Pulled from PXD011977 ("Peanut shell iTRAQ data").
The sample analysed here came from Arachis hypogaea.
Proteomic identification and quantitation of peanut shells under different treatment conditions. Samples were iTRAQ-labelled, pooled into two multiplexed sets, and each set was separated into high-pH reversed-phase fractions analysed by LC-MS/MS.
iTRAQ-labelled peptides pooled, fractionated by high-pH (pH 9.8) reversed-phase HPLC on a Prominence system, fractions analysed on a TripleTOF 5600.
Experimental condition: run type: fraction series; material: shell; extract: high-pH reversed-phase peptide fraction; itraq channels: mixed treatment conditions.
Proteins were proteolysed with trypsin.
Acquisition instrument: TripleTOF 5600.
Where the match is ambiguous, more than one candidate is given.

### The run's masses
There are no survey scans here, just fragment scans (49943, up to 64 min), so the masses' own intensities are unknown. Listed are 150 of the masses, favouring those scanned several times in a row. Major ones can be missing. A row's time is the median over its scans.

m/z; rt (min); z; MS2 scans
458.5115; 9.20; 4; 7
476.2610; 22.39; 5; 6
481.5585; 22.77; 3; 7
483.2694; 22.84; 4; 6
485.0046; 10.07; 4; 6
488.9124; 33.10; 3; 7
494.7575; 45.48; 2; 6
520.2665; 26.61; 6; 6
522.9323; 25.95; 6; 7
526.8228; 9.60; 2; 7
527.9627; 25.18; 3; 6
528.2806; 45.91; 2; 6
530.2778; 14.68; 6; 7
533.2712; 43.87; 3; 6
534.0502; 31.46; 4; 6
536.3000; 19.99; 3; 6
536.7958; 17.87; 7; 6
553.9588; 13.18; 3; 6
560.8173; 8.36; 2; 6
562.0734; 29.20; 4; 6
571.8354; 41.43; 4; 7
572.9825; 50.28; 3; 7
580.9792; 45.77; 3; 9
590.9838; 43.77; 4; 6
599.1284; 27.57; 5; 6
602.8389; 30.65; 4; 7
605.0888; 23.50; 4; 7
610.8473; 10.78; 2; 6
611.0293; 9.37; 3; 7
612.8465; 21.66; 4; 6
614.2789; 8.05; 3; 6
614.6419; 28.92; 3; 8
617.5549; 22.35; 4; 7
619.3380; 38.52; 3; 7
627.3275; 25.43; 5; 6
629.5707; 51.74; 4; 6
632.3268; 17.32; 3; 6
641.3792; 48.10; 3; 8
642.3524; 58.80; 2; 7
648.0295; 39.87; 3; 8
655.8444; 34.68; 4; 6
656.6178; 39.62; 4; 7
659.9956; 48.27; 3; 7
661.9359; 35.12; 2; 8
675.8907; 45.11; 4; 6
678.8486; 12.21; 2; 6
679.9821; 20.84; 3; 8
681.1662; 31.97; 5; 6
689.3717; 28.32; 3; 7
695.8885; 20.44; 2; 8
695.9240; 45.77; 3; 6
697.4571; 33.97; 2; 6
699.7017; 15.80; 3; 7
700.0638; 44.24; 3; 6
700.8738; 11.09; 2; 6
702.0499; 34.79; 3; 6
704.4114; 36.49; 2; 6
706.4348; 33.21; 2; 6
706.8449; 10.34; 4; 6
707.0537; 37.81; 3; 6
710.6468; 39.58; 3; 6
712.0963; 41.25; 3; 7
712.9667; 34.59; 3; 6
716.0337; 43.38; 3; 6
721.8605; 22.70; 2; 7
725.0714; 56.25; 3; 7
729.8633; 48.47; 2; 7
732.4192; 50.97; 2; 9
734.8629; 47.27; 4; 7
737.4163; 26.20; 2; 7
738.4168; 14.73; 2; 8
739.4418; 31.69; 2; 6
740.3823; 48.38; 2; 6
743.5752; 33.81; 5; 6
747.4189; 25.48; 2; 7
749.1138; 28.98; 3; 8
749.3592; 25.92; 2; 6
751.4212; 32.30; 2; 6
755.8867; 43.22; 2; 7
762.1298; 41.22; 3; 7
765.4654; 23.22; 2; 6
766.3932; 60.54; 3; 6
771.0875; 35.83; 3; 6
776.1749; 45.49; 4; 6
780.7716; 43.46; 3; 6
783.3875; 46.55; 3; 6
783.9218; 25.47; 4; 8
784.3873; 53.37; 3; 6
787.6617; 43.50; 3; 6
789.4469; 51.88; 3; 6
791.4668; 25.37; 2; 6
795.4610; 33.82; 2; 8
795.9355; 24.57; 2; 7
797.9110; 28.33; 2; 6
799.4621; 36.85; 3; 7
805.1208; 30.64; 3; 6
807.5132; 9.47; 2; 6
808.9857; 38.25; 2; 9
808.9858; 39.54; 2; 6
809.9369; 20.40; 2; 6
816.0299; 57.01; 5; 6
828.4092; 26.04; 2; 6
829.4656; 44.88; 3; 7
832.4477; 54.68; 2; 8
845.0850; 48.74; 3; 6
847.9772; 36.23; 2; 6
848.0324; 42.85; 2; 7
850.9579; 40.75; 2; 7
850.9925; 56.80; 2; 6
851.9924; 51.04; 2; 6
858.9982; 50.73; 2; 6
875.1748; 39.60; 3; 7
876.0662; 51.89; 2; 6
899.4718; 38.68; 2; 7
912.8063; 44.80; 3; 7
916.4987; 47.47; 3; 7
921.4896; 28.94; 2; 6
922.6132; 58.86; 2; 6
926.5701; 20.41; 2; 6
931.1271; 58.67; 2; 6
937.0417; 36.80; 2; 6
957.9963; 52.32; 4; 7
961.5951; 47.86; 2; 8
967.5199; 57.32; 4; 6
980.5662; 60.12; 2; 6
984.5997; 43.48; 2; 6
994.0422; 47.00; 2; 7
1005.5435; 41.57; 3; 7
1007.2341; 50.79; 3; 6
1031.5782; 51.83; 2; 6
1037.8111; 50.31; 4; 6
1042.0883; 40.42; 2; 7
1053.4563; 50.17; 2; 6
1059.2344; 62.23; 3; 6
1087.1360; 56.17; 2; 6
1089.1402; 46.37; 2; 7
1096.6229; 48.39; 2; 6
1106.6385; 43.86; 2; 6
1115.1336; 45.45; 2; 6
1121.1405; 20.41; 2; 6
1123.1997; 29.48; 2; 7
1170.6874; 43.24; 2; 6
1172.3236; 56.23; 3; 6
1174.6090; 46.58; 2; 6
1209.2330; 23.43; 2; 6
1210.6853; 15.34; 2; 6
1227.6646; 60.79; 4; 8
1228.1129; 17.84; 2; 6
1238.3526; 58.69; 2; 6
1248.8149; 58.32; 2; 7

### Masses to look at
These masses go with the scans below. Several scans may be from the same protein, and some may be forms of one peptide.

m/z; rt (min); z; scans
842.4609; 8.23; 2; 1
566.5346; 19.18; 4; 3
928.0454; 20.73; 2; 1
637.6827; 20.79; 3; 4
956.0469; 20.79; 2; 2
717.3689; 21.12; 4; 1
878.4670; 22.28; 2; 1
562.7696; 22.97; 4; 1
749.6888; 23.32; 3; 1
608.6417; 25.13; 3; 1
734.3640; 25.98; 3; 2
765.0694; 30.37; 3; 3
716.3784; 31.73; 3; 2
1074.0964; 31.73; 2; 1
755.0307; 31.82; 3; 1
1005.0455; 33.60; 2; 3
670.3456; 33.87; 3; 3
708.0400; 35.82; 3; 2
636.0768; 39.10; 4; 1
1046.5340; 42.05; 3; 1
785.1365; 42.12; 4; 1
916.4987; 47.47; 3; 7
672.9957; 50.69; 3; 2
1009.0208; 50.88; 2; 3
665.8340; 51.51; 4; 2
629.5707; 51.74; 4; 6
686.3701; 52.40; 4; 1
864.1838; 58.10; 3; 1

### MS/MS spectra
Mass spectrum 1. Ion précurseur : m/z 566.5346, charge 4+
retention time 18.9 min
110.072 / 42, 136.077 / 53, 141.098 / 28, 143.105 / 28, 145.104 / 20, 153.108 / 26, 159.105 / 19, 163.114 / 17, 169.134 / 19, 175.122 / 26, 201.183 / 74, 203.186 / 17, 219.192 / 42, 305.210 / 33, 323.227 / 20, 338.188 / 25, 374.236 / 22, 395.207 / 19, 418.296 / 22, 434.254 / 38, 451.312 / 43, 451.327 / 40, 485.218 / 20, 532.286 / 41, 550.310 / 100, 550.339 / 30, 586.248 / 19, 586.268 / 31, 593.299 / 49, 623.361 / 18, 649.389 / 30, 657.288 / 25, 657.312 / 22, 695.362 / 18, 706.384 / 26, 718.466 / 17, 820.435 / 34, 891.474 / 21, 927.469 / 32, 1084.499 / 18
Fragment ions:
* 175.122 = y1 +R
* 338.188 = y2 +Y
* 485.218 = y3 +M(+15.99)
* 586.268 = y4 +T
* 657.312 = y5 +A
* 1084.499 = y9
* 550.310 = b3 +(+304.21)-STG
* 649.389 = b4 +V
* 820.435 = y7-CH4SO
* 891.474 = y8-CH4SO
* 136.077 = imm Y
ID: (+304.21)-STGVDGSGDVEANLATM(+15.99)YR
Probability correct: 90%

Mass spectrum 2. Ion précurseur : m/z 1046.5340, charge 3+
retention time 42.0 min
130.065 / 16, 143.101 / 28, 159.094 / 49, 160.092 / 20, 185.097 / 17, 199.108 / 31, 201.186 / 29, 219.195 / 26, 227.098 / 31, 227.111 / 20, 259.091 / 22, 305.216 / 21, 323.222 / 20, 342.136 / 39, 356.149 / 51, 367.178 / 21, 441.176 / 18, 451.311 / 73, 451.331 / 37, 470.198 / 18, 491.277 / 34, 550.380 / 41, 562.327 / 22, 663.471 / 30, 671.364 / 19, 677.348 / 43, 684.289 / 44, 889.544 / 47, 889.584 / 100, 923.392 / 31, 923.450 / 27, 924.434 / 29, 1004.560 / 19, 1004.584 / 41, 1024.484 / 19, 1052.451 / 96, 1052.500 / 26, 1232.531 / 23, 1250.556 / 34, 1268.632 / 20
Fragment ions:
* 451.311 = y1 +K(+304.21)
* 550.380 = y2 +V
* 663.471 = y3 +L
* 889.544 = y5 +PE
* 1004.584 = y6 +D
* 491.277 = b1 +(+304.21)-W
* 562.327 = b2 +A
* 677.348 = b3 +D
* 1052.451 = b6 +MDE
* 1250.556 = b8 +PT
* 1232.531 = b8-H2O
* 159.094 = imm W
ID: (+304.21)-WADMDEPTWEPEENVDPELVK(+304.21)
Probability correct: 90%

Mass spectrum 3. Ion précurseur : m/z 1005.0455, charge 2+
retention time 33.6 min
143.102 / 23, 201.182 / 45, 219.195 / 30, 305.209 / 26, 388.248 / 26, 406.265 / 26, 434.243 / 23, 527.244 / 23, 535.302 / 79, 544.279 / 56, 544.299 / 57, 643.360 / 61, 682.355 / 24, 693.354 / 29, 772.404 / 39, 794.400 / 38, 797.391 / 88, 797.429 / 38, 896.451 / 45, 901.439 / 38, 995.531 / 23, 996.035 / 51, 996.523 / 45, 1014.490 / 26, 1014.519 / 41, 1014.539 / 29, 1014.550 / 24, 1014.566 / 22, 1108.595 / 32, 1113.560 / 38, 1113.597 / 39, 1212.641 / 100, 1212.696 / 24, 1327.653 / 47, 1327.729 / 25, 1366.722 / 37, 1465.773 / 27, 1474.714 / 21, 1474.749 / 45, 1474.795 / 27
Fragment ions:
* 544.279 = y5
* 643.360 = y6 +V
* 772.404 = y7 +E
* 901.439 = y8 +E
* 1014.519 = y9 +I
* 1113.597 = y10 +V
* 1212.641 = y11 +V
* 1474.749 = y13 +FD
* 406.265 = b1 +(+304.21)-T
* 535.302 = b2 +E
* 797.391 = b4 +FD
* 896.451 = b5 +V
* 995.531 = b6 +V
* 1366.722 = b9 +IEE
* 1465.773 = b10 +V
* 996.035 = precursor-H2O^2+
* 996.523 = precursor-NH3^2+
ID: (+304.21)-TEFDVVIEEVPSNAR
Probability correct: 99%

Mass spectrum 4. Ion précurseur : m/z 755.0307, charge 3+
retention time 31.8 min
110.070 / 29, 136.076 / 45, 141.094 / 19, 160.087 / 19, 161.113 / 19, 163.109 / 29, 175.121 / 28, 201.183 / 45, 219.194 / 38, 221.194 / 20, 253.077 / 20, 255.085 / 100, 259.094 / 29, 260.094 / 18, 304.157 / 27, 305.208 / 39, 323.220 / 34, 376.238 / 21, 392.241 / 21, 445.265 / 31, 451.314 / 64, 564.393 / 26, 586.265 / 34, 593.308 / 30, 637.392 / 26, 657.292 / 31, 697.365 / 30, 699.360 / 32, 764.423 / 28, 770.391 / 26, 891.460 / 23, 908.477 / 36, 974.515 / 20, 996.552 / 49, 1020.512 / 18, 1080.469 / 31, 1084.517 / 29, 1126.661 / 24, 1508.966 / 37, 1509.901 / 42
The same neutral mass as scan 1, at another charge, but 13 min later. The peaks in common include scan 1's y1, y4 and y9.
Fragment ions:
* 175.121 = y1 +R
* 586.265 = y4 +TM(+15.99)Y
* 657.292 = y5 +A
* 770.391 = y6 +L
* 1084.517 = y9 +EAN
* 392.241 = b1 +(+304.21)-S
* 764.423 = b5
* 908.477 = b7 +GS
* 593.308 = y5-CH4SO
* 1020.512 = y9-CH4SO
* 136.076 = imm Y
ID: (+304.21)-STGVDGSGDVEANLATM(+15.99)YR
Probability correct: 90%

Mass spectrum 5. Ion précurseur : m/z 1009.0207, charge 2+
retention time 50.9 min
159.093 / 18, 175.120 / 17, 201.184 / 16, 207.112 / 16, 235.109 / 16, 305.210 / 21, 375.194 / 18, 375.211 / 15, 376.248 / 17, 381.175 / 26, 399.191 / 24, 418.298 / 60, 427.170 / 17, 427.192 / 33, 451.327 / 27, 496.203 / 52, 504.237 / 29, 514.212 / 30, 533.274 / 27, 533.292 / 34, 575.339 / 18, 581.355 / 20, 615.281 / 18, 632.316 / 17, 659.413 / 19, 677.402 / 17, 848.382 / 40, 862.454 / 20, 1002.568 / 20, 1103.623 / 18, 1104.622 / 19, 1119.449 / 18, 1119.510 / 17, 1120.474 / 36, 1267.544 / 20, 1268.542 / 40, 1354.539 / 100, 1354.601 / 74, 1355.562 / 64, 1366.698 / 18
Fragment ions:
* 175.120 = y1 +R
* 533.274 = y4 +WAT
* 848.382 = y7 +AED
* 418.298 = b1 +(+304.21)-I
* 581.355 = b2 +Y
* 159.093 = imm W
* 305.210 = tag ion
ID: (+304.21)-IYSSLWDAEDWATR
Probability correct: 90%

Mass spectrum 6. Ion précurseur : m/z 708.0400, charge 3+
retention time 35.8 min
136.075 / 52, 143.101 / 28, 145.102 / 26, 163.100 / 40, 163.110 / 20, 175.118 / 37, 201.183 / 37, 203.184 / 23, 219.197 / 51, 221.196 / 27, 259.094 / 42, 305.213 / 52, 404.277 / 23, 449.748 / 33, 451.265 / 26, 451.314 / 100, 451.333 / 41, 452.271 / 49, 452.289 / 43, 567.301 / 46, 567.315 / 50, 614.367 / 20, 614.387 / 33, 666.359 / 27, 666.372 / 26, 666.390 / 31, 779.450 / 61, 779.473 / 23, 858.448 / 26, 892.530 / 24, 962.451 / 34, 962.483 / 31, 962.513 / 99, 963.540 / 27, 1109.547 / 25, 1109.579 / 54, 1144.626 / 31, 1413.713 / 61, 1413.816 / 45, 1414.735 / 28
Fragment ions:
* 451.314 = y1 +K(+304.21)
* 614.387 = y2 +Y
* 858.448 = y4 +ED
* 452.289 = b1 +(+304.21)-F
* 567.301 = b2 +D
* 666.372 = b3 +V
* 779.450 = b4 +L
* 892.530 = b5 +I
* 136.075 = imm Y
* 305.213 = tag ion
ID: (+304.21)-FDVLINEEEDYK(+304.21)
Probability correct: 99%

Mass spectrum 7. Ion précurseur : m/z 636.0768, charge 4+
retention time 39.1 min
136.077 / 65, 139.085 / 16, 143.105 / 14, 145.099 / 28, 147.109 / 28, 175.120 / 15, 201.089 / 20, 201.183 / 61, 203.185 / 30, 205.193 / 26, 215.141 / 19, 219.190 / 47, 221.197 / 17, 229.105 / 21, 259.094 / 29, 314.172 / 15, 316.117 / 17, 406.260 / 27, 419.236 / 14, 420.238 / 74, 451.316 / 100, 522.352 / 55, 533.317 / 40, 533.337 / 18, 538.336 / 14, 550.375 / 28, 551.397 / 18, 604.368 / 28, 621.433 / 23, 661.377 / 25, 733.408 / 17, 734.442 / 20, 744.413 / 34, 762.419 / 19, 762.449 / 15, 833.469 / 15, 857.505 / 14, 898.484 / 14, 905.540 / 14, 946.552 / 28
Fragment ions:
* 451.316 = y1 +K(+304.21)
* 522.352 = y2 +A
* 621.433 = y3 +V
* 420.238 = b1 +(+304.21)-D
* 533.317 = b2 +I
* 604.368 = b3 +A
* 661.377 = b4 +G
* 762.419 = b5 +T
* 946.552 = b7 +LA
* 744.413 = b5-H2O
* 857.505 = b6-H2O
ID: (+304.21)-DIAGTLAMEEAEDAAQVAK(+304.21)
Probability correct: 99%

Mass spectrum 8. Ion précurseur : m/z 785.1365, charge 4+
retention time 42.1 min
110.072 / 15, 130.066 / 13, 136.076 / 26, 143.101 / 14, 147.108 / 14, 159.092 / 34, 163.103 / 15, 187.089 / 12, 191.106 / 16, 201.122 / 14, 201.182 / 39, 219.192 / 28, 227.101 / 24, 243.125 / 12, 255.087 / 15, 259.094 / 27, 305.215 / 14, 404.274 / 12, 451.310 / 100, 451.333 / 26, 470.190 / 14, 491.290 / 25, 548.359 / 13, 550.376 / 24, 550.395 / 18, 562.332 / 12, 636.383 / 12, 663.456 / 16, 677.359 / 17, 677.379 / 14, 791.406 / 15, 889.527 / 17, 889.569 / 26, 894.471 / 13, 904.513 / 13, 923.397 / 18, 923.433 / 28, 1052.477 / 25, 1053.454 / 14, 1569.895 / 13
Same neutral mass as scan 2, in a different charge state and at about the same time. The peaks in common include scan 2's b1, b2, b3 and y1.
Fragment ions:
* 451.310 = y1 +K(+304.21)
* 550.395 = y2 +V
* 889.569 = y5 +PEL
* 491.290 = b1 +(+304.21)-W
* 562.332 = b2 +A
* 677.359 = b3 +D
* 923.433 = b5 +MD
* 1052.477 = b6 +E
* 470.190 = int(PEEN)
* 159.092 = imm W
* 305.215 = tag ion
ID: (+304.21)-WADMDEPTWEPEENVDPELVK(+304.21)
Probability correct: 90%

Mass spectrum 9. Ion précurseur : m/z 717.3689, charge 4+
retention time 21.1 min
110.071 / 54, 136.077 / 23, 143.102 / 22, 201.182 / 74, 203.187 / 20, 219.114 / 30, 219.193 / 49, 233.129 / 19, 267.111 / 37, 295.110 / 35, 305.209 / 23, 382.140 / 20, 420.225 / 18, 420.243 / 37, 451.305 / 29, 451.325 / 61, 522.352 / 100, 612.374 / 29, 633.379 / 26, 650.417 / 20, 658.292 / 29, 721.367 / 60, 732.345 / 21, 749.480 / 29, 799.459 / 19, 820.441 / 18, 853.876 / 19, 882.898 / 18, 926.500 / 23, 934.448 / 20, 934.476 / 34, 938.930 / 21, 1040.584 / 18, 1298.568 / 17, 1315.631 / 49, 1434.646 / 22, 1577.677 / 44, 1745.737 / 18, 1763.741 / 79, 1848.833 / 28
Fragment ions:
* 451.325 = y1 +K(+304.21)
* 522.352 = y2 +A
* 650.417 = y3 +Q
* 749.480 = y4 +V
* 420.243 = b1 +(+304.21)-D
* 721.367 = b4 +ATE
* 820.441 = b5 +V
* 934.476 = b6 +N
* 1315.631 = b9 +HED
* 1577.677 = b11 +FN(+0.98)
* 853.876 = b12^2+ +E
* 1763.741 = b13 +G
* 938.930 = b14^2+ +I
* 633.379 = y3-NH3
* 1298.568 = b9-NH3
* 1745.737 = b13-H2O
* 267.111 = int(HE)
* 110.071 = imm H
ID: (+304.21)-DATEVNHEDFN(+0.98)EGIIQVQAK(+304.21)
Probability correct: 75%
Alternative assignments: (+304.21)-DATEVN(+0.98)HEDFNEGIIQVQAK(+304.21) (confidence 5%)

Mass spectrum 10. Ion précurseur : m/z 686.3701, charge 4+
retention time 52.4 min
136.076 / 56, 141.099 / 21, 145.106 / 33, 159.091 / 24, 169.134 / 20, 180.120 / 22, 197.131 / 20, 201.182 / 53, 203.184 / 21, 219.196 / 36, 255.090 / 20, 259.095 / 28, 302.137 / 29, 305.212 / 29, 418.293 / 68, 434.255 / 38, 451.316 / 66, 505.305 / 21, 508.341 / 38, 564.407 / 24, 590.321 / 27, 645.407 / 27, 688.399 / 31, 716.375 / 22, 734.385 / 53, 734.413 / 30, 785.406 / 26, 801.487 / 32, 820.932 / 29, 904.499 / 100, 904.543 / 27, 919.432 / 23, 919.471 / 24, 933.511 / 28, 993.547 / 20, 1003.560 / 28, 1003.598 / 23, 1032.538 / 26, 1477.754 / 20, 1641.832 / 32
Fragment ions:
* 451.316 = y1 +K(+304.21)
* 508.341 = y2 +G
* 645.407 = y3 +H
* 820.932 = y12^2+
* 434.255 = b1 +(+304.21)-E
* 734.385 = b5
* 904.499 = b7 +LG
* 1003.560 = b8 +V
* 716.375 = b5-H2O
* 136.076 = imm Y
* 305.212 = tag ion
ID: (+304.21)-EAATGLGVVYATEALFAEHGK(+304.21)
Probability correct: 90%

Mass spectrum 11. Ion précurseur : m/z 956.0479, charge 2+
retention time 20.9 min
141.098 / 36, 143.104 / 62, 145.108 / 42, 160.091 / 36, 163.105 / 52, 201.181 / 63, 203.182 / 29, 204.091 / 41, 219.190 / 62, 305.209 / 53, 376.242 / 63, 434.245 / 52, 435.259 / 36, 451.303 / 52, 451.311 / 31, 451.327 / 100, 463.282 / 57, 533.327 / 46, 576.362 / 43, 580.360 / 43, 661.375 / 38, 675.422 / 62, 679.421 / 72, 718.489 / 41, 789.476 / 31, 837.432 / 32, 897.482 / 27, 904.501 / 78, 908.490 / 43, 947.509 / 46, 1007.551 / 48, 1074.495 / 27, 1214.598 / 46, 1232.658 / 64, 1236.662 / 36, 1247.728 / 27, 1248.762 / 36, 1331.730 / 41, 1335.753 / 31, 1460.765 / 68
Fragment ions:
* 451.311 = y1 +K(+304.21)
* 580.360 = y2 +E
* 679.421 = y3 +V
* 908.490 = y5 +ND
* 1007.551 = y6 +V
* 1236.662 = y8 +ND
* 463.282 = b2 +(+304.21)-AS
* 576.362 = b3 +L
* 675.422 = b4 +V
* 789.476 = b5 +N
* 904.501 = b6 +D
* 1232.658 = b9 +VND
* 1331.730 = b10 +V
* 1460.765 = b11 +E
* 947.509 = precursor-NH3^2+
ID: (+304.21)-ASLVNDVNDVEK(+304.21)
Probability correct: 99%

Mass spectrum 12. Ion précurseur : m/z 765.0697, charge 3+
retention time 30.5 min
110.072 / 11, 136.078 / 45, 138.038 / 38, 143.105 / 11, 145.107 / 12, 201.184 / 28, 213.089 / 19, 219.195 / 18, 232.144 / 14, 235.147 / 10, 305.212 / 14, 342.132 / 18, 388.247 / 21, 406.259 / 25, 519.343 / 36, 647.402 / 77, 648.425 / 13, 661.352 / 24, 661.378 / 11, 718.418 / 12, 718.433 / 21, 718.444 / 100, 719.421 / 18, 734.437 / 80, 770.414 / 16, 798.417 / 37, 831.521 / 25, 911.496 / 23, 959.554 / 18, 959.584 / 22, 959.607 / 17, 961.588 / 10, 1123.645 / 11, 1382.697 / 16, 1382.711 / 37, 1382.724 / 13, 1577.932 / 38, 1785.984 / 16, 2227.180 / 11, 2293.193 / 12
Fragment ions:
* 232.144 = y2 +GR
* 1382.711 = y12
* 661.352 = b3 +(+304.21)-NQN
* 798.417 = b4 +H
* 911.496 = b5 +L
* 2293.193 = precursor
* 110.072 = imm H
* 305.212 = tag ion
ID: (+304.21)-NQNHLPPTLVDLNWN(+0.98)GR
Probability correct: 25%

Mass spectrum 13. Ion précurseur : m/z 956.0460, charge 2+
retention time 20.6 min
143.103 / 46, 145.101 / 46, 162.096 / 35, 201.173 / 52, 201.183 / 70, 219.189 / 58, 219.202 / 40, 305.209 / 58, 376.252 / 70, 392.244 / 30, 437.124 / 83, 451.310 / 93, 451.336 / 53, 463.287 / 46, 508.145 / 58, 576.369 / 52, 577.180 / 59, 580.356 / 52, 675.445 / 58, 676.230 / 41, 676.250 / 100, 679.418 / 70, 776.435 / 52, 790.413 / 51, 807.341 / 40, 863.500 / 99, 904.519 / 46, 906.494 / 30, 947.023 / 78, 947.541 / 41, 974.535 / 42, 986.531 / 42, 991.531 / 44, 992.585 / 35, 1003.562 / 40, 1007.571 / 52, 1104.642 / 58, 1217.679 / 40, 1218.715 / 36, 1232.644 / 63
Same precursor as scan 11 and at about the same time. Shared peaks include that scan's b2, b3, b6, b9, y1, y2, y3 and y6.
Fragment ions:
* 451.310 = y1 +K(+304.21)
* 580.356 = y2 +E
* 679.418 = y3 +V
* 1007.571 = y6 +VND
* 376.252 = b1 +(+304.21)-A
* 463.287 = b2 +S
* 576.369 = b3 +L
* 675.445 = b4 +V
* 904.519 = b6 +ND
* 1003.562 = b7 +V
* 1232.644 = b9 +ND
* 776.435 = y4-H2O
* 986.531 = b7-NH3
* 947.023 = precursor-H2O^2+
* 947.541 = precursor-NH3^2+
ID: (+304.21)-ASLVNDVNDVEK(+304.21)
Probability correct: 99%

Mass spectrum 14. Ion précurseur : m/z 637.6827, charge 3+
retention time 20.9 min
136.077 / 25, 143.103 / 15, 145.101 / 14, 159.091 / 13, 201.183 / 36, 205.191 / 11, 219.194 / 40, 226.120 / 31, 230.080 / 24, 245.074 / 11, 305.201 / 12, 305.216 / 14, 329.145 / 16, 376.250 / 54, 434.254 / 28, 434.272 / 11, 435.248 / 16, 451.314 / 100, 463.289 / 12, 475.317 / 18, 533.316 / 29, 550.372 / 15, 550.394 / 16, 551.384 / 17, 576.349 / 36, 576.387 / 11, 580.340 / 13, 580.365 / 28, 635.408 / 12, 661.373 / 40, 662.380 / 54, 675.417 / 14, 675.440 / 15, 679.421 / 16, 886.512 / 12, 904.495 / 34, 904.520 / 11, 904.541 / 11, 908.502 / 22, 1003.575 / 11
Same neutral mass as scan 13, in a different charge state and at about the same time. The peaks in common include that scan's b1, b2, b4, b7, y1, y2 and y3.
Fragment ions:
* 451.314 = y1 +K(+304.21)
* 580.365 = y2 +E
* 679.421 = y3 +V
* 908.502 = y5 +ND
* 376.250 = b1 +(+304.21)-A
* 463.289 = b2 +S
* 675.440 = b4 +LV
* 904.495 = b6 +ND
* 1003.575 = b7 +V
* 329.145 = int(VND)
ID: (+304.21)-ASLVNDVNDVEK(+304.21)
Probability correct: 99%

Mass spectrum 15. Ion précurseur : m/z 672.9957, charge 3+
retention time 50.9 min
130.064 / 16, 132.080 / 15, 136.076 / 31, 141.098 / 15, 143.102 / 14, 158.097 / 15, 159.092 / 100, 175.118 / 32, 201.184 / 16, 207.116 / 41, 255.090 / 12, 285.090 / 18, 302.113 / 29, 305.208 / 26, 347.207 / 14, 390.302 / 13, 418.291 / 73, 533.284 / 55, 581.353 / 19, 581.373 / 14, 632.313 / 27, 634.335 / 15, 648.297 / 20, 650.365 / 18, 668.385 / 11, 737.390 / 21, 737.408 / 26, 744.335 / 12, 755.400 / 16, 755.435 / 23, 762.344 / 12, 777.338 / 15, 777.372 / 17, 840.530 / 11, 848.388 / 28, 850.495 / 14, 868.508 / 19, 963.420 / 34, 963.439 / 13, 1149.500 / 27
The same neutral mass as scan 5, at another charge and at about the same time. The peaks in common include scan 5's b1, b2, y1, y4 and y7.
Fragment ions:
* 175.118 = y1 +R
* 347.207 = y3 +AT
* 533.284 = y4 +W
* 648.297 = y5 +D
* 777.338 = y6 +E
* 848.388 = y7 +A
* 963.420 = y8 +D
* 1149.500 = y9 +W
* 418.291 = b1 +(+304.21)-I
* 581.353 = b2 +Y
* 668.385 = b3 +S
* 755.435 = b4 +S
* 868.508 = b5 +L
* 737.408 = b4-H2O
* 850.495 = b5-H2O
* 390.302 = a1
* 302.113 = int(WD)
* 136.076 = imm Y
* 159.092 = imm W
ID: (+304.21)-IYSSLWDAEDWATR
Probability correct: 99%

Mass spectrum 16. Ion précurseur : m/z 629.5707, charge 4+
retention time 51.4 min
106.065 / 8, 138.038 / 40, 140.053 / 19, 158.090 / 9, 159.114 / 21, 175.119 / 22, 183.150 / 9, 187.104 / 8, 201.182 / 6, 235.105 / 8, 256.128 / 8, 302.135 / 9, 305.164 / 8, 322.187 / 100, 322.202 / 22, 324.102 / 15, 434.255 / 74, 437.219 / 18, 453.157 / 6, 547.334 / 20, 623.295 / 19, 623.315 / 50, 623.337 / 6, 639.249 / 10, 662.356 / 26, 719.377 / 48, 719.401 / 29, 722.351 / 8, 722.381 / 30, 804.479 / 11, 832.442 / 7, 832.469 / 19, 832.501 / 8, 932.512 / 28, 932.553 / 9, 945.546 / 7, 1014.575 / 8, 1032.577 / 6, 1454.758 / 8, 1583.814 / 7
Fragment ions:
* 175.119 = y1 +R
* 322.187 = y2 +F
* 437.219 = y3 +D
* 722.351 = y6 +VAD
* 1454.758 = b11
* 1583.814 = b12 +E
* 158.090 = y1-NH3
* 305.164 = y2-NH3
ID: (+304.21)-SSDILPEGLTHELPVADDFR
Probability correct: 90%

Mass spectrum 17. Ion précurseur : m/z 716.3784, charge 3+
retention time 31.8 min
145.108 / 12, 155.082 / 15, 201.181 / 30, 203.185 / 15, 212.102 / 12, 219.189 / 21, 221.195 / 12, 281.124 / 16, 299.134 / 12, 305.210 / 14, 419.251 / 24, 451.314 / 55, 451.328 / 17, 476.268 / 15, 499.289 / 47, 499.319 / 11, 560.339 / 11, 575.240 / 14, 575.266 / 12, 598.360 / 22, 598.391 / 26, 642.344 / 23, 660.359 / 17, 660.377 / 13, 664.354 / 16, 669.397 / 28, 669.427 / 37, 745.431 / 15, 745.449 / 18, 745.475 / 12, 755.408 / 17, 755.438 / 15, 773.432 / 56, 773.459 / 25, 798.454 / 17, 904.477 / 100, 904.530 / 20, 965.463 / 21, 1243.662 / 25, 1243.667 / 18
Fragment ions:
* 451.314 = y1 +K(+304.21)
* 598.391 = y2 +F
* 669.427 = y3 +A
* 798.454 = y4 +E
* 1243.662 = y9
* 419.251 = b1 +(+304.21)-N
* 476.268 = b2 +G
* 660.359 = b4 +PS
* 773.432 = b5 +L
* 904.477 = b6 +M
* 642.344 = b4-H2O
* 755.438 = b5-H2O
* 745.449 = a5
* 212.102 = int(PGG)
* 299.134 = int(PGGS)
* 575.240 = int(PGGSFE)
* 305.210 = tag ion
ID: (+304.21)-NGPSLMPGGSFEAFK(+304.21)
Probability correct: 99%

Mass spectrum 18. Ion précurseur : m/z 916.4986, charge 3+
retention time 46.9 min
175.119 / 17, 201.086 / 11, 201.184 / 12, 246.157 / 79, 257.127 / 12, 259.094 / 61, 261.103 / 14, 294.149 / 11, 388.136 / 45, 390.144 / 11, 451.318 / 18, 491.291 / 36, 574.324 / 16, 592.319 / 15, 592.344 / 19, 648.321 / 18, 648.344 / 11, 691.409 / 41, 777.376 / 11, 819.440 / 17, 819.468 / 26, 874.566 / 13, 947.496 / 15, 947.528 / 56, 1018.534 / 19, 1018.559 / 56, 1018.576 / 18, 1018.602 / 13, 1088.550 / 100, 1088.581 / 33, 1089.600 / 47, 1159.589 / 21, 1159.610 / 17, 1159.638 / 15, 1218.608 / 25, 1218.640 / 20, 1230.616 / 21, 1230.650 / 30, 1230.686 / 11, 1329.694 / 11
Fragment ions:
* 175.119 = y1 +R
* 246.157 = y2 +A
* 648.321 = y6
* 777.376 = y7 +E
* 1088.550 = y10 +PTI
* 1159.589 = y11 +A
* 1230.616 = y12 +A
* 1329.694 = y13 +V
* 491.291 = b1 +(+304.21)-W
* 592.344 = b2 +T
* 691.409 = b3 +V
* 819.468 = b4 +Q
* 947.528 = b5 +Q
* 1018.559 = b6 +A
* 1089.600 = b7 +A
* 1218.640 = b8 +E
* 574.324 = b2-H2O
* 201.086 = int(AE)
ID: (+304.21)-WTVQQAAELSVAAPTIESSLDAR
Probability correct: 99%

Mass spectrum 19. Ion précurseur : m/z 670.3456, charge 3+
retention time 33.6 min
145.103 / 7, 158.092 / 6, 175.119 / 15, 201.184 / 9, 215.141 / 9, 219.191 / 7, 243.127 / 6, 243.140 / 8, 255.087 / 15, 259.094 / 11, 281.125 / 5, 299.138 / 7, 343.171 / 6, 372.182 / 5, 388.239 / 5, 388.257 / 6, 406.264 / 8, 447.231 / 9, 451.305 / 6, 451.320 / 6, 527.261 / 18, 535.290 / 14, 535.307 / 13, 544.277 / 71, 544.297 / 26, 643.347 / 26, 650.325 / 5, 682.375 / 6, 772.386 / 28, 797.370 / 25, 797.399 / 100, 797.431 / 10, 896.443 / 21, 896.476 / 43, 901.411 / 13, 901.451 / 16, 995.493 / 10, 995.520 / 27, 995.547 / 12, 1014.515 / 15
Same neutral mass as scan 3, at another charge and at about the same time. Shared peaks include that scan's b2, b4, b6, y5, y6, y7, y8 and y9.
Fragment ions:
* 175.119 = y1 +R
* 447.231 = y4 +SNA
* 544.277 = y5 +P
* 643.347 = y6 +V
* 772.386 = y7 +E
* 901.451 = y8 +E
* 1014.515 = y9 +I
* 406.264 = b1 +(+304.21)-T
* 535.307 = b2 +E
* 682.375 = b3 +F
* 797.399 = b4 +D
* 896.476 = b5 +V
* 995.547 = b6 +V
* 158.092 = y1-NH3
* 343.171 = y3-NH3
* 527.261 = y5-NH3
* 259.094 = int(EE)
ID: (+304.21)-TEFDVVIEEVPSNAR
Probability correct: 99%

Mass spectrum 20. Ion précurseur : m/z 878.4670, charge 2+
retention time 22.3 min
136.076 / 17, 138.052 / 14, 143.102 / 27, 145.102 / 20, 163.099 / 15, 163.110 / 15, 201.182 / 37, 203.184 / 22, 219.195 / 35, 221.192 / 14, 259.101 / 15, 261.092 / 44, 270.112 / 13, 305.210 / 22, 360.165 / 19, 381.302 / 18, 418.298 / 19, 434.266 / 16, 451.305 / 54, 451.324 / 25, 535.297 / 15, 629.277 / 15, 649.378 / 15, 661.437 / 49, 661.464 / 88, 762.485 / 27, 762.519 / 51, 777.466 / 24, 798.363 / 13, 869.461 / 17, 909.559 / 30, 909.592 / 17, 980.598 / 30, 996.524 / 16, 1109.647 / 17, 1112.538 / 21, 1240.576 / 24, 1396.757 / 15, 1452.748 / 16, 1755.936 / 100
Fragment ions:
* 451.324 = y1 +K(+304.21)
* 661.464 = y3 +PI
* 909.559 = y5 +FT
* 980.598 = y6 +A
* 1109.647 = y7 +E
* 1396.757 = y10 +ATD
* 261.092 = b2 +ME
* 360.165 = b3 +V
* 869.461 = precursor-H2O^2+
ID: MEVATDEAFTPIK(+304.21)
Probability correct: 99%

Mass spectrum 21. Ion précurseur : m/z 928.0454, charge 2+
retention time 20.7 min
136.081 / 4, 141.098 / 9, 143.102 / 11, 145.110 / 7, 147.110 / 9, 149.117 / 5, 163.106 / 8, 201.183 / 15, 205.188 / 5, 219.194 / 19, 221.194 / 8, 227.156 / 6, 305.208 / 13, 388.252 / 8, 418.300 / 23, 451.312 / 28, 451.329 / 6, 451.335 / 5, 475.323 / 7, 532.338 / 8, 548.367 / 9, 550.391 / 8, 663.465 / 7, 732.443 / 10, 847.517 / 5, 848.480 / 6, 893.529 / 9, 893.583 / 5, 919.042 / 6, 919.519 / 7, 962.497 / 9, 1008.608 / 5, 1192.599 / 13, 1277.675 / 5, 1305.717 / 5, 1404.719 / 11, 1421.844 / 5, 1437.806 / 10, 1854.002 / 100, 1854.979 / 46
Fragment ions:
* 451.312 = y1 +K(+304.21)
* 550.391 = y2 +V
* 663.465 = y3 +L
* 1008.608 = y6 +DTE
* 418.300 = b1 +(+304.21)-L
* 475.323 = b2 +G
* 532.338 = b3 +G
* 732.443 = b5 +TV
* 962.497 = b7 +DD
* 1192.599 = b9 +TE
* 1305.717 = y9-H2O
* 919.042 = precursor-H2O^2+
* 919.519 = precursor-NH3^2+
ID: (+304.21)-LGGTVDDTELVK(+304.21)
Probability correct: 99%

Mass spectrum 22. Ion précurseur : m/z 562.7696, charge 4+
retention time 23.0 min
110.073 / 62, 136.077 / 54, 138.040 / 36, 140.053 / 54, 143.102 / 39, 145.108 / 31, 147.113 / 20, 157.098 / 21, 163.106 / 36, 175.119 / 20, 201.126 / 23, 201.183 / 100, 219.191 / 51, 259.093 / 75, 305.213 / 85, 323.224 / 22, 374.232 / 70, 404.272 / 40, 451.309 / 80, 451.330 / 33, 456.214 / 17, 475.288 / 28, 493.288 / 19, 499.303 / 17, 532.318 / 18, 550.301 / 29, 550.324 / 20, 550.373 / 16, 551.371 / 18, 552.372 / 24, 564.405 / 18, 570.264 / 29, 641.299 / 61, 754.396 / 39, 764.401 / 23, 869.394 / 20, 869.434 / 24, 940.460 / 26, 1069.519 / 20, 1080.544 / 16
Fragment ions:
* 175.119 = y1 +R
* 570.264 = y4 +TMY
* 641.299 = y5 +A
* 754.396 = y6 +L
* 869.434 = y7 +N(+0.98)
* 940.460 = y8 +A
* 1069.519 = y9 +E
* 493.288 = b2 +(+304.21)-ST
* 550.324 = b3 +G
* 764.401 = b5 +VD
* 869.394 = y17-H2O^2+
* 475.288 = b2-H2O
* 136.077 = imm Y
* 305.213 = tag ion
ID: (+304.21)-STGVDGSGDVEAN(+0.98)LATMYR
Probability correct: 98%

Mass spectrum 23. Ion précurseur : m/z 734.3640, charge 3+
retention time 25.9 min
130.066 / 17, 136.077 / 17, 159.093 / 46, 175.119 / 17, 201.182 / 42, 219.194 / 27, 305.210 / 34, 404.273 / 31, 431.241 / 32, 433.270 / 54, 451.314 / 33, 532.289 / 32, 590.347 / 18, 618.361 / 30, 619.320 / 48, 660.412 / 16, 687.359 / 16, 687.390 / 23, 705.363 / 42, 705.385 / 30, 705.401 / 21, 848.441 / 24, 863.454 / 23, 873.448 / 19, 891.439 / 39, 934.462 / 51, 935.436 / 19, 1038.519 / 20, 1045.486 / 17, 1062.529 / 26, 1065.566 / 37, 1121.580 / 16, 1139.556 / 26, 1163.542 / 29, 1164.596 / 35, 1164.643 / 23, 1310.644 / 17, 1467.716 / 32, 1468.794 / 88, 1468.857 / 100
Fragment ions:
* 175.119 = y1 +R
* 431.241 = y4 +GQA
* 532.289 = y5 +T
* 619.320 = y6 +S
* 934.462 = y9 +SLD
* 1062.529 = y10 +Q
* 1163.542 = y11 +T
* 1310.644 = y12 +F
* 433.270 = b1 +(+304.21)-Q
* 618.361 = b3 +GQ
* 705.385 = b4 +S
* 1038.519 = b6 +WF
* 1045.486 = y10-NH3
* 873.448 = b5-H2O
* 1121.580 = b7-H2O
* 590.347 = a3
* 159.093 = imm W
ID: (+304.21)-QGQSWFTQSLDSTGQAR
Probability correct: 99%

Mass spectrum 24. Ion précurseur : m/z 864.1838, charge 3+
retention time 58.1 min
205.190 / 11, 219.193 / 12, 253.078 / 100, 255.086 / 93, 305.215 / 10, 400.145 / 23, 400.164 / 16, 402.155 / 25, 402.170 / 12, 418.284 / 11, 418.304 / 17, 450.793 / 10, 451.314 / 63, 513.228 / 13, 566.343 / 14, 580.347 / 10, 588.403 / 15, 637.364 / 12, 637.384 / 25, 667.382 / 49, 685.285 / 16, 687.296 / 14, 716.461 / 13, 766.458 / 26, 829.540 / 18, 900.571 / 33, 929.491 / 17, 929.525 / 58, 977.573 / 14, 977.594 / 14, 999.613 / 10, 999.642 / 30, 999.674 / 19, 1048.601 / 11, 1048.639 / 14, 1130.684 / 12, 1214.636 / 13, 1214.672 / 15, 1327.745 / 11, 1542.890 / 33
Fragment ions:
* 451.314 = y1 +K(+304.21)
* 566.343 = y2 +D
* 637.384 = y3 +A
* 977.594 = y6 +LNI
* 1048.639 = y7 +A
* 418.304 = b1 +(+304.21)-I
* 588.403 = b3 +GL
* 716.461 = b5 +AG
* 829.540 = b6 +L
* 900.571 = b7 +A
* 999.642 = b8 +V
* 1130.684 = b9 +M
* 1542.890 = b13
* 929.525 = y15-NH3^2+
ID: (+304.21)-IGLAGLAVMGQNLALNIADK(+304.21)
Probability correct: 99%

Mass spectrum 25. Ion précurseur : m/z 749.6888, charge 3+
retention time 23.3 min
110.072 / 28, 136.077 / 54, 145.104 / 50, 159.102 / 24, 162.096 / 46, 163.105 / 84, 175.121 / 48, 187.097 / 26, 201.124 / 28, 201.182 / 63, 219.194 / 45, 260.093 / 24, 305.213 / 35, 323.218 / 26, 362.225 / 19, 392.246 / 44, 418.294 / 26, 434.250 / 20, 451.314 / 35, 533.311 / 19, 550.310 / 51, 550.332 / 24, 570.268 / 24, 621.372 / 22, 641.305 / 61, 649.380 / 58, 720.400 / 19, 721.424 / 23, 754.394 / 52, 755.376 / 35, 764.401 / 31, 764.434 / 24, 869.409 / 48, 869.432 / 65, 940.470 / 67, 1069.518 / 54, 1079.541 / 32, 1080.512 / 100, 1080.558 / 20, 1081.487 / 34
Compared with scan 22, this peptide measures about 1.00 Da lighter. Shared peaks include that scan's b3, b5, y1, y4, y5 and y6.
Fragment ions:
* 175.121 = y1 +R
* 570.268 = y4 +TMY
* 641.305 = y5 +A
* 754.394 = y6 +L
* 392.246 = b1 +(+304.21)-S
* 550.310 = b3 +TG
* 649.380 = b4 +V
* 764.401 = b5 +D
* 1080.512 = b9
* 136.077 = imm Y
* 305.213 = tag ion
ID: (+304.21)-STGVDGSGDVEANLATMYR
Probability correct: 99%

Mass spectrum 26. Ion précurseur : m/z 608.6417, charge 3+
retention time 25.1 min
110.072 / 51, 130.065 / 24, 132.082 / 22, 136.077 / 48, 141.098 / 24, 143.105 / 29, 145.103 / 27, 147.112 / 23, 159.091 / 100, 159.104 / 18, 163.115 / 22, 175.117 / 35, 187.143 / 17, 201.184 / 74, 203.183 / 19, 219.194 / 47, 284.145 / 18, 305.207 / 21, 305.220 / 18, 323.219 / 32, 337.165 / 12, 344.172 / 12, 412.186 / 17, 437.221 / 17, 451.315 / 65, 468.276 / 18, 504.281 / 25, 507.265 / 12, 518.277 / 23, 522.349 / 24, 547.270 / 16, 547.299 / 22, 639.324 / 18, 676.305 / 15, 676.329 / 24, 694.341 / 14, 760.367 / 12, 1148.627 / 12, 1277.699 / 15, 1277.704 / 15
Fragment ions:
* 175.117 = y1 +R
* 547.270 = y3 +WW
* 676.329 = y4 +E
* 468.276 = b1 +(+304.21)-Y
* 518.277 = b6^2+
* 1148.627 = b7 +I
* 1277.699 = b8 +E
* 344.172 = y2-NH3
* 136.077 = imm Y
* 159.091 = imm W
ID: (+304.21)-YRPANEIEWWR
Probability correct: 95%

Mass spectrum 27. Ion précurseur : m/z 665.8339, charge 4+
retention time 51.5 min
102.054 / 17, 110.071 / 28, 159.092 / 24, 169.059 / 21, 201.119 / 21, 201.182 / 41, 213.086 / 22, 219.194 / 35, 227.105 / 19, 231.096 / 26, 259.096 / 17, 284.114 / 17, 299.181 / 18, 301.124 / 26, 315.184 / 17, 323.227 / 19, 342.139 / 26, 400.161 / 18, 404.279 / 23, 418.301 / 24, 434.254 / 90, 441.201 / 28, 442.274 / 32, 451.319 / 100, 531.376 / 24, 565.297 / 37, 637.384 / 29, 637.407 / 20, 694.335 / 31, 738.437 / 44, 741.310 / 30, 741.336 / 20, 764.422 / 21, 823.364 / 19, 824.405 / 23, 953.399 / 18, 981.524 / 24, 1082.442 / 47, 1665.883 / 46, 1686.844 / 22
Fragment ions:
* 451.319 = y1 +K(+304.21)
* 637.407 = y2 +W
* 738.437 = y3 +T
* 301.124 = b2 +YH
* 741.310 = b6
* 953.399 = b8 +PD
* 1082.442 = b9 +E
* 441.201 = int(PEVD)
* 102.054 = imm E
* 110.071 = imm H
* 159.092 = imm W
ID: YHPEVDPDEVNALAQLMTWK(+304.21)
Probability correct: 90%

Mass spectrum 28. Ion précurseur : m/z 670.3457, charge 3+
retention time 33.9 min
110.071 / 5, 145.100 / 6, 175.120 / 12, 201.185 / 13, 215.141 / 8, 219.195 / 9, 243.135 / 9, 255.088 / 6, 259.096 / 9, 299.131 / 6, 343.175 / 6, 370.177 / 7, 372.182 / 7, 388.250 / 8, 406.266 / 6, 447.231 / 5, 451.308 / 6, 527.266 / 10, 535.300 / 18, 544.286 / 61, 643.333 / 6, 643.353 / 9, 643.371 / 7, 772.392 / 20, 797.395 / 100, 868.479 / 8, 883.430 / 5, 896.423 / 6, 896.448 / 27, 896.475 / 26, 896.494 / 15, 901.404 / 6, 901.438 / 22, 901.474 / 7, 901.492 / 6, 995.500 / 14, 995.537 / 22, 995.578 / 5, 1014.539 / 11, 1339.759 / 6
The same precursor as scan 19 and at about the same time. Recurring here: scan 19's b5, b6, y1, y4, y5, y6, y7 and y8.
Fragment ions:
* 175.120 = y1 +R
* 447.231 = y4 +SNA
* 544.286 = y5 +P
* 643.353 = y6 +V
* 772.392 = y7 +E
* 901.438 = y8 +E
* 1014.539 = y9 +I
* 406.266 = b1 +(+304.21)-T
* 535.300 = b2 +E
* 797.395 = b4 +FD
* 896.475 = b5 +V
* 995.537 = b6 +V
* 343.175 = y3-NH3
* 527.266 = y5-NH3
* 883.430 = y8-H2O
* 215.141 = int(IE-CO)
* 243.135 = int(IE)
ID: (+304.21)-TEFDVVIEEVPSNAR
Probability correct: 99%

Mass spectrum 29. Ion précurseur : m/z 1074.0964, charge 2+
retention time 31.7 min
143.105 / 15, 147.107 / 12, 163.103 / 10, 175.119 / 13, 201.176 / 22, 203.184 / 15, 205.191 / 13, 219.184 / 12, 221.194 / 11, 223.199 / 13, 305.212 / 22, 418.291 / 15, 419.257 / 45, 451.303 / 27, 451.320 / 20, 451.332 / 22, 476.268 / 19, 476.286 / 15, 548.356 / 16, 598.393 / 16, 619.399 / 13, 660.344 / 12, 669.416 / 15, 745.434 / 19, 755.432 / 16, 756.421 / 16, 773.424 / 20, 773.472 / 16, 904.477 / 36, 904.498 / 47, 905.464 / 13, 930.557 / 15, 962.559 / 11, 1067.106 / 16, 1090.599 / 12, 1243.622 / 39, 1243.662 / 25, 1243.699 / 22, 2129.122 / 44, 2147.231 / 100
The same neutral mass as scan 17, at another charge and at about the same time. The peaks in common include scan 17's b1, b2, b6, y1, y2, y3 and y9.
Fragment ions:
* 451.320 = y1 +K(+304.21)
* 598.393 = y2 +F
* 669.416 = y3 +A
* 1243.662 = y9
* 419.257 = b1 +(+304.21)-N
* 476.268 = b2 +G
* 904.477 = b6
* 755.432 = b5-H2O
* 756.421 = b5-NH3
* 305.212 = tag ion
ID: (+304.21)-NGPSLMPGGSFEAFK(+304.21)
Probability correct: 90%

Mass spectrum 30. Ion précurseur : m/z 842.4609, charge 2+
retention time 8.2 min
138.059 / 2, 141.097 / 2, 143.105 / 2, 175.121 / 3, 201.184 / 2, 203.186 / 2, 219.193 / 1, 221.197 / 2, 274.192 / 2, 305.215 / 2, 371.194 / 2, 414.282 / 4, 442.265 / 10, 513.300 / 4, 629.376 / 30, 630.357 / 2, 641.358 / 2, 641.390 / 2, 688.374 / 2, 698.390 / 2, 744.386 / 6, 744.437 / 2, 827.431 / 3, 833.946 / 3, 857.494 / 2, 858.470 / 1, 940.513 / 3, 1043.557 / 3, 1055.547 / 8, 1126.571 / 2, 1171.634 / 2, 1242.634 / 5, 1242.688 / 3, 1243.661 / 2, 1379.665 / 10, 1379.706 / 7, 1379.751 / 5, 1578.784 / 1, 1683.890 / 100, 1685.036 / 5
Fragment ions:
* 175.121 = y1 +R
* 274.192 = y2 +V
* 629.376 = y6
* 744.386 = y7 +N(+0.98)
* 857.494 = y8 +I
* 1043.557 = y10 +GE
* 1242.634 = y12 +AQ
* 442.265 = b1 +(+304.21)-H
* 513.300 = b2 +A
* 641.358 = b3 +Q
* 698.390 = b4 +G
* 827.431 = b5 +E
* 940.513 = b6 +I
* 1055.547 = b7 +N(+0.98)
* 1126.571 = b8 +A
* 414.282 = a1
* 833.946 = precursor-NH3^2+
* 305.215 = tag ion
ID: (+304.21)-HAQGEIN(+0.98)AGINVR
Probability correct: 99%

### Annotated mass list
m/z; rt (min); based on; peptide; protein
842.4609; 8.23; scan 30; (+304.21)-HAQGEIN(+0.98)AGINVR; T-complex protein 1 subunit delta (A0A445DNF3)
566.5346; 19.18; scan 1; (+304.21)-STGVDGSGDVEANLATM(+15.99)YR; Tyrosinase copper-binding domain-containing protein (A0A445DP80)
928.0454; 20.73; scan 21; (+304.21)-LGGTVDDTELVK(+304.21); T-complex protein 1 subunit delta (A0A445DNF3)
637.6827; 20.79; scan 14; (+304.21)-ASLVNDVNDVEK(+304.21); inorganic diphosphatase (A0A445BAT5)
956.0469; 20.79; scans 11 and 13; (+304.21)-ASLVNDVNDVEK(+304.21); inorganic diphosphatase (A0A445BAT5)
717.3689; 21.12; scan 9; (+304.21)-DATEVNHEDFN(+0.98)EGIIQVQAK(+304.21) (uncertain); AAA+ ATPase domain-containing protein (A0A444YJW3), if the peptide is right
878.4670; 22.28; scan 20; MEVATDEAFTPIK(+304.21); inorganic diphosphatase (A0A445BAT5)
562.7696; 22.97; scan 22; (+304.21)-STGVDGSGDVEAN(+0.98)LATMYR; Tyrosinase copper-binding domain-containing protein (A0A445DP80)
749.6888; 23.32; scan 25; (+304.21)-STGVDGSGDVEANLATMYR; Tyrosinase copper-binding domain-containing protein (A0A445DP80)
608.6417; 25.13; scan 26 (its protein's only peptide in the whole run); (+304.21)-YRPANEIEWWR; 3-methyl-2-oxobutanoate dehydrogenase (2-methylpropanoyl-transferring) (A0A445B508) (rests on one peptide)
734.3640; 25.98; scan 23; (+304.21)-QGQSWFTQSLDSTGQAR; Xyloglucan endotransglucosylase/hydrolase (A0A445EP95)
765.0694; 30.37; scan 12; (+304.21)-NQNHLPPTLVDLNWN(+0.98)GR (only a guess); Tyrosinase copper-binding domain-containing protein (A0A445DP80), if the peptide is right
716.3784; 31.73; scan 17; (+304.21)-NGPSLMPGGSFEAFK(+304.21); 6-phosphogluconate dehydrogenase, decarboxylating (A0A445DAZ1)
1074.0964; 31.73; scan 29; (+304.21)-NGPSLMPGGSFEAFK(+304.21); 6-phosphogluconate dehydrogenase, decarboxylating (A0A445DAZ1)
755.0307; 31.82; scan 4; (+304.21)-STGVDGSGDVEANLATM(+15.99)YR; Tyrosinase copper-binding domain-containing protein (A0A445DP80)
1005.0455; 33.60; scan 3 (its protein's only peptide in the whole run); (+304.21)-TEFDVVIEEVPSNAR; Ribosomal protein L7/L12 C-terminal domain-containing protein (A0A444X018) (rests on one peptide)
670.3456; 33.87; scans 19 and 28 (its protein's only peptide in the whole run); (+304.21)-TEFDVVIEEVPSNAR; Ribosomal protein L7/L12 C-terminal domain-containing protein (A0A444X018) (rests on one peptide)
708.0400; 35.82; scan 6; (+304.21)-FDVLINEEEDYK(+304.21); Tyrosinase copper-binding domain-containing protein (A0A445DP80)
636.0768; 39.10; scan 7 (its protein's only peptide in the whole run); (+304.21)-DIAGTLAMEEAEDAAQVAK(+304.21); Kinesin motor domain-containing protein (A0A445DPX7) (rests on one peptide)
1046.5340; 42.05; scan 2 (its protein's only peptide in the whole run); (+304.21)-WADMDEPTWEPEENVDPELVK(+304.21); Chromo domain-containing protein (A0A445E2M4) (rests on one peptide)
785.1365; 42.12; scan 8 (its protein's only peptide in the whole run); (+304.21)-WADMDEPTWEPEENVDPELVK(+304.21); Chromo domain-containing protein (A0A445E2M4) (rests on one peptide)
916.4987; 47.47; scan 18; (+304.21)-WTVQQAAELSVAAPTIESSLDAR; 6-phosphogluconate dehydrogenase, decarboxylating (A0A445DAZ1)
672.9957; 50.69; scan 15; (+304.21)-IYSSLWDAEDWATR; Xyloglucan endotransglucosylase/hydrolase (A0A445EP95)
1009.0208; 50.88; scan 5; (+304.21)-IYSSLWDAEDWATR; Xyloglucan endotransglucosylase/hydrolase (A0A445EP95)
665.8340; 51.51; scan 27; YHPEVDPDEVNALAQLMTWK(+304.21); Glutamate dehydrogenase (A0A445ARZ8)
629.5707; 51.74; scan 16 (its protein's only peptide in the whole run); (+304.21)-SSDILPEGLTHELPVADDFR; Ubiquitin-like modifier-activating enzyme 5 (A0A445BQT6) (rests on one peptide)
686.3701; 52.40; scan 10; (+304.21)-EAATGLGVVYATEALFAEHGK(+304.21); Glutamate dehydrogenase (A0A445ARZ8)
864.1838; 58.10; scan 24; (+304.21)-IGLAGLAVMGQNLALNIADK(+304.21); 6-phosphogluconate dehydrogenase, decarboxylating (A0A445DAZ1)

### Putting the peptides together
- Scans 1, 4, 6, 22 and 25: 2 peptides of Tyrosinase copper-binding domain-containing protein (Ahy_A03g010959, A0A445DP80). These scans cover residues 264-282 and 486-497 of its 573 residues. Scan 12 may belong here too.
- Scans 5, 15 and 23: 2 peptides of Xyloglucan endotransglucosylase/hydrolase (Ahy_A01g001599, A0A445EP95). These scans cover residues 222-235 and 274-290 of its 321 residues.
- Scans 10 and 27: 2 peptides of Glutamate dehydrogenase (Ahy_B01g053515, A0A445ARZ8). These scans cover residues 71-90 and 182-202 of its 411 residues.
- Scans 11, 13, 14 and 20: 2 peptides of inorganic diphosphatase (Ahy_A10g050902, A0A445BAT5). These scans cover residues 119-131 and 223-234 of its 543 residues.
- Scans 17, 18, 24 and 29: 3 peptides of 6-phosphogluconate dehydrogenase, decarboxylating (Ahy_A04g017421, A0A445DAZ1). These scans cover residues 8-27, 141-155 and 271-293 of its 486 residues.
- Scans 21 and 30: 2 peptides of T-complex protein 1 subunit delta (Ahy_A03g010763, A0A445DNF3). These scans cover residues 208-219 and 479-491 of its 534 residues.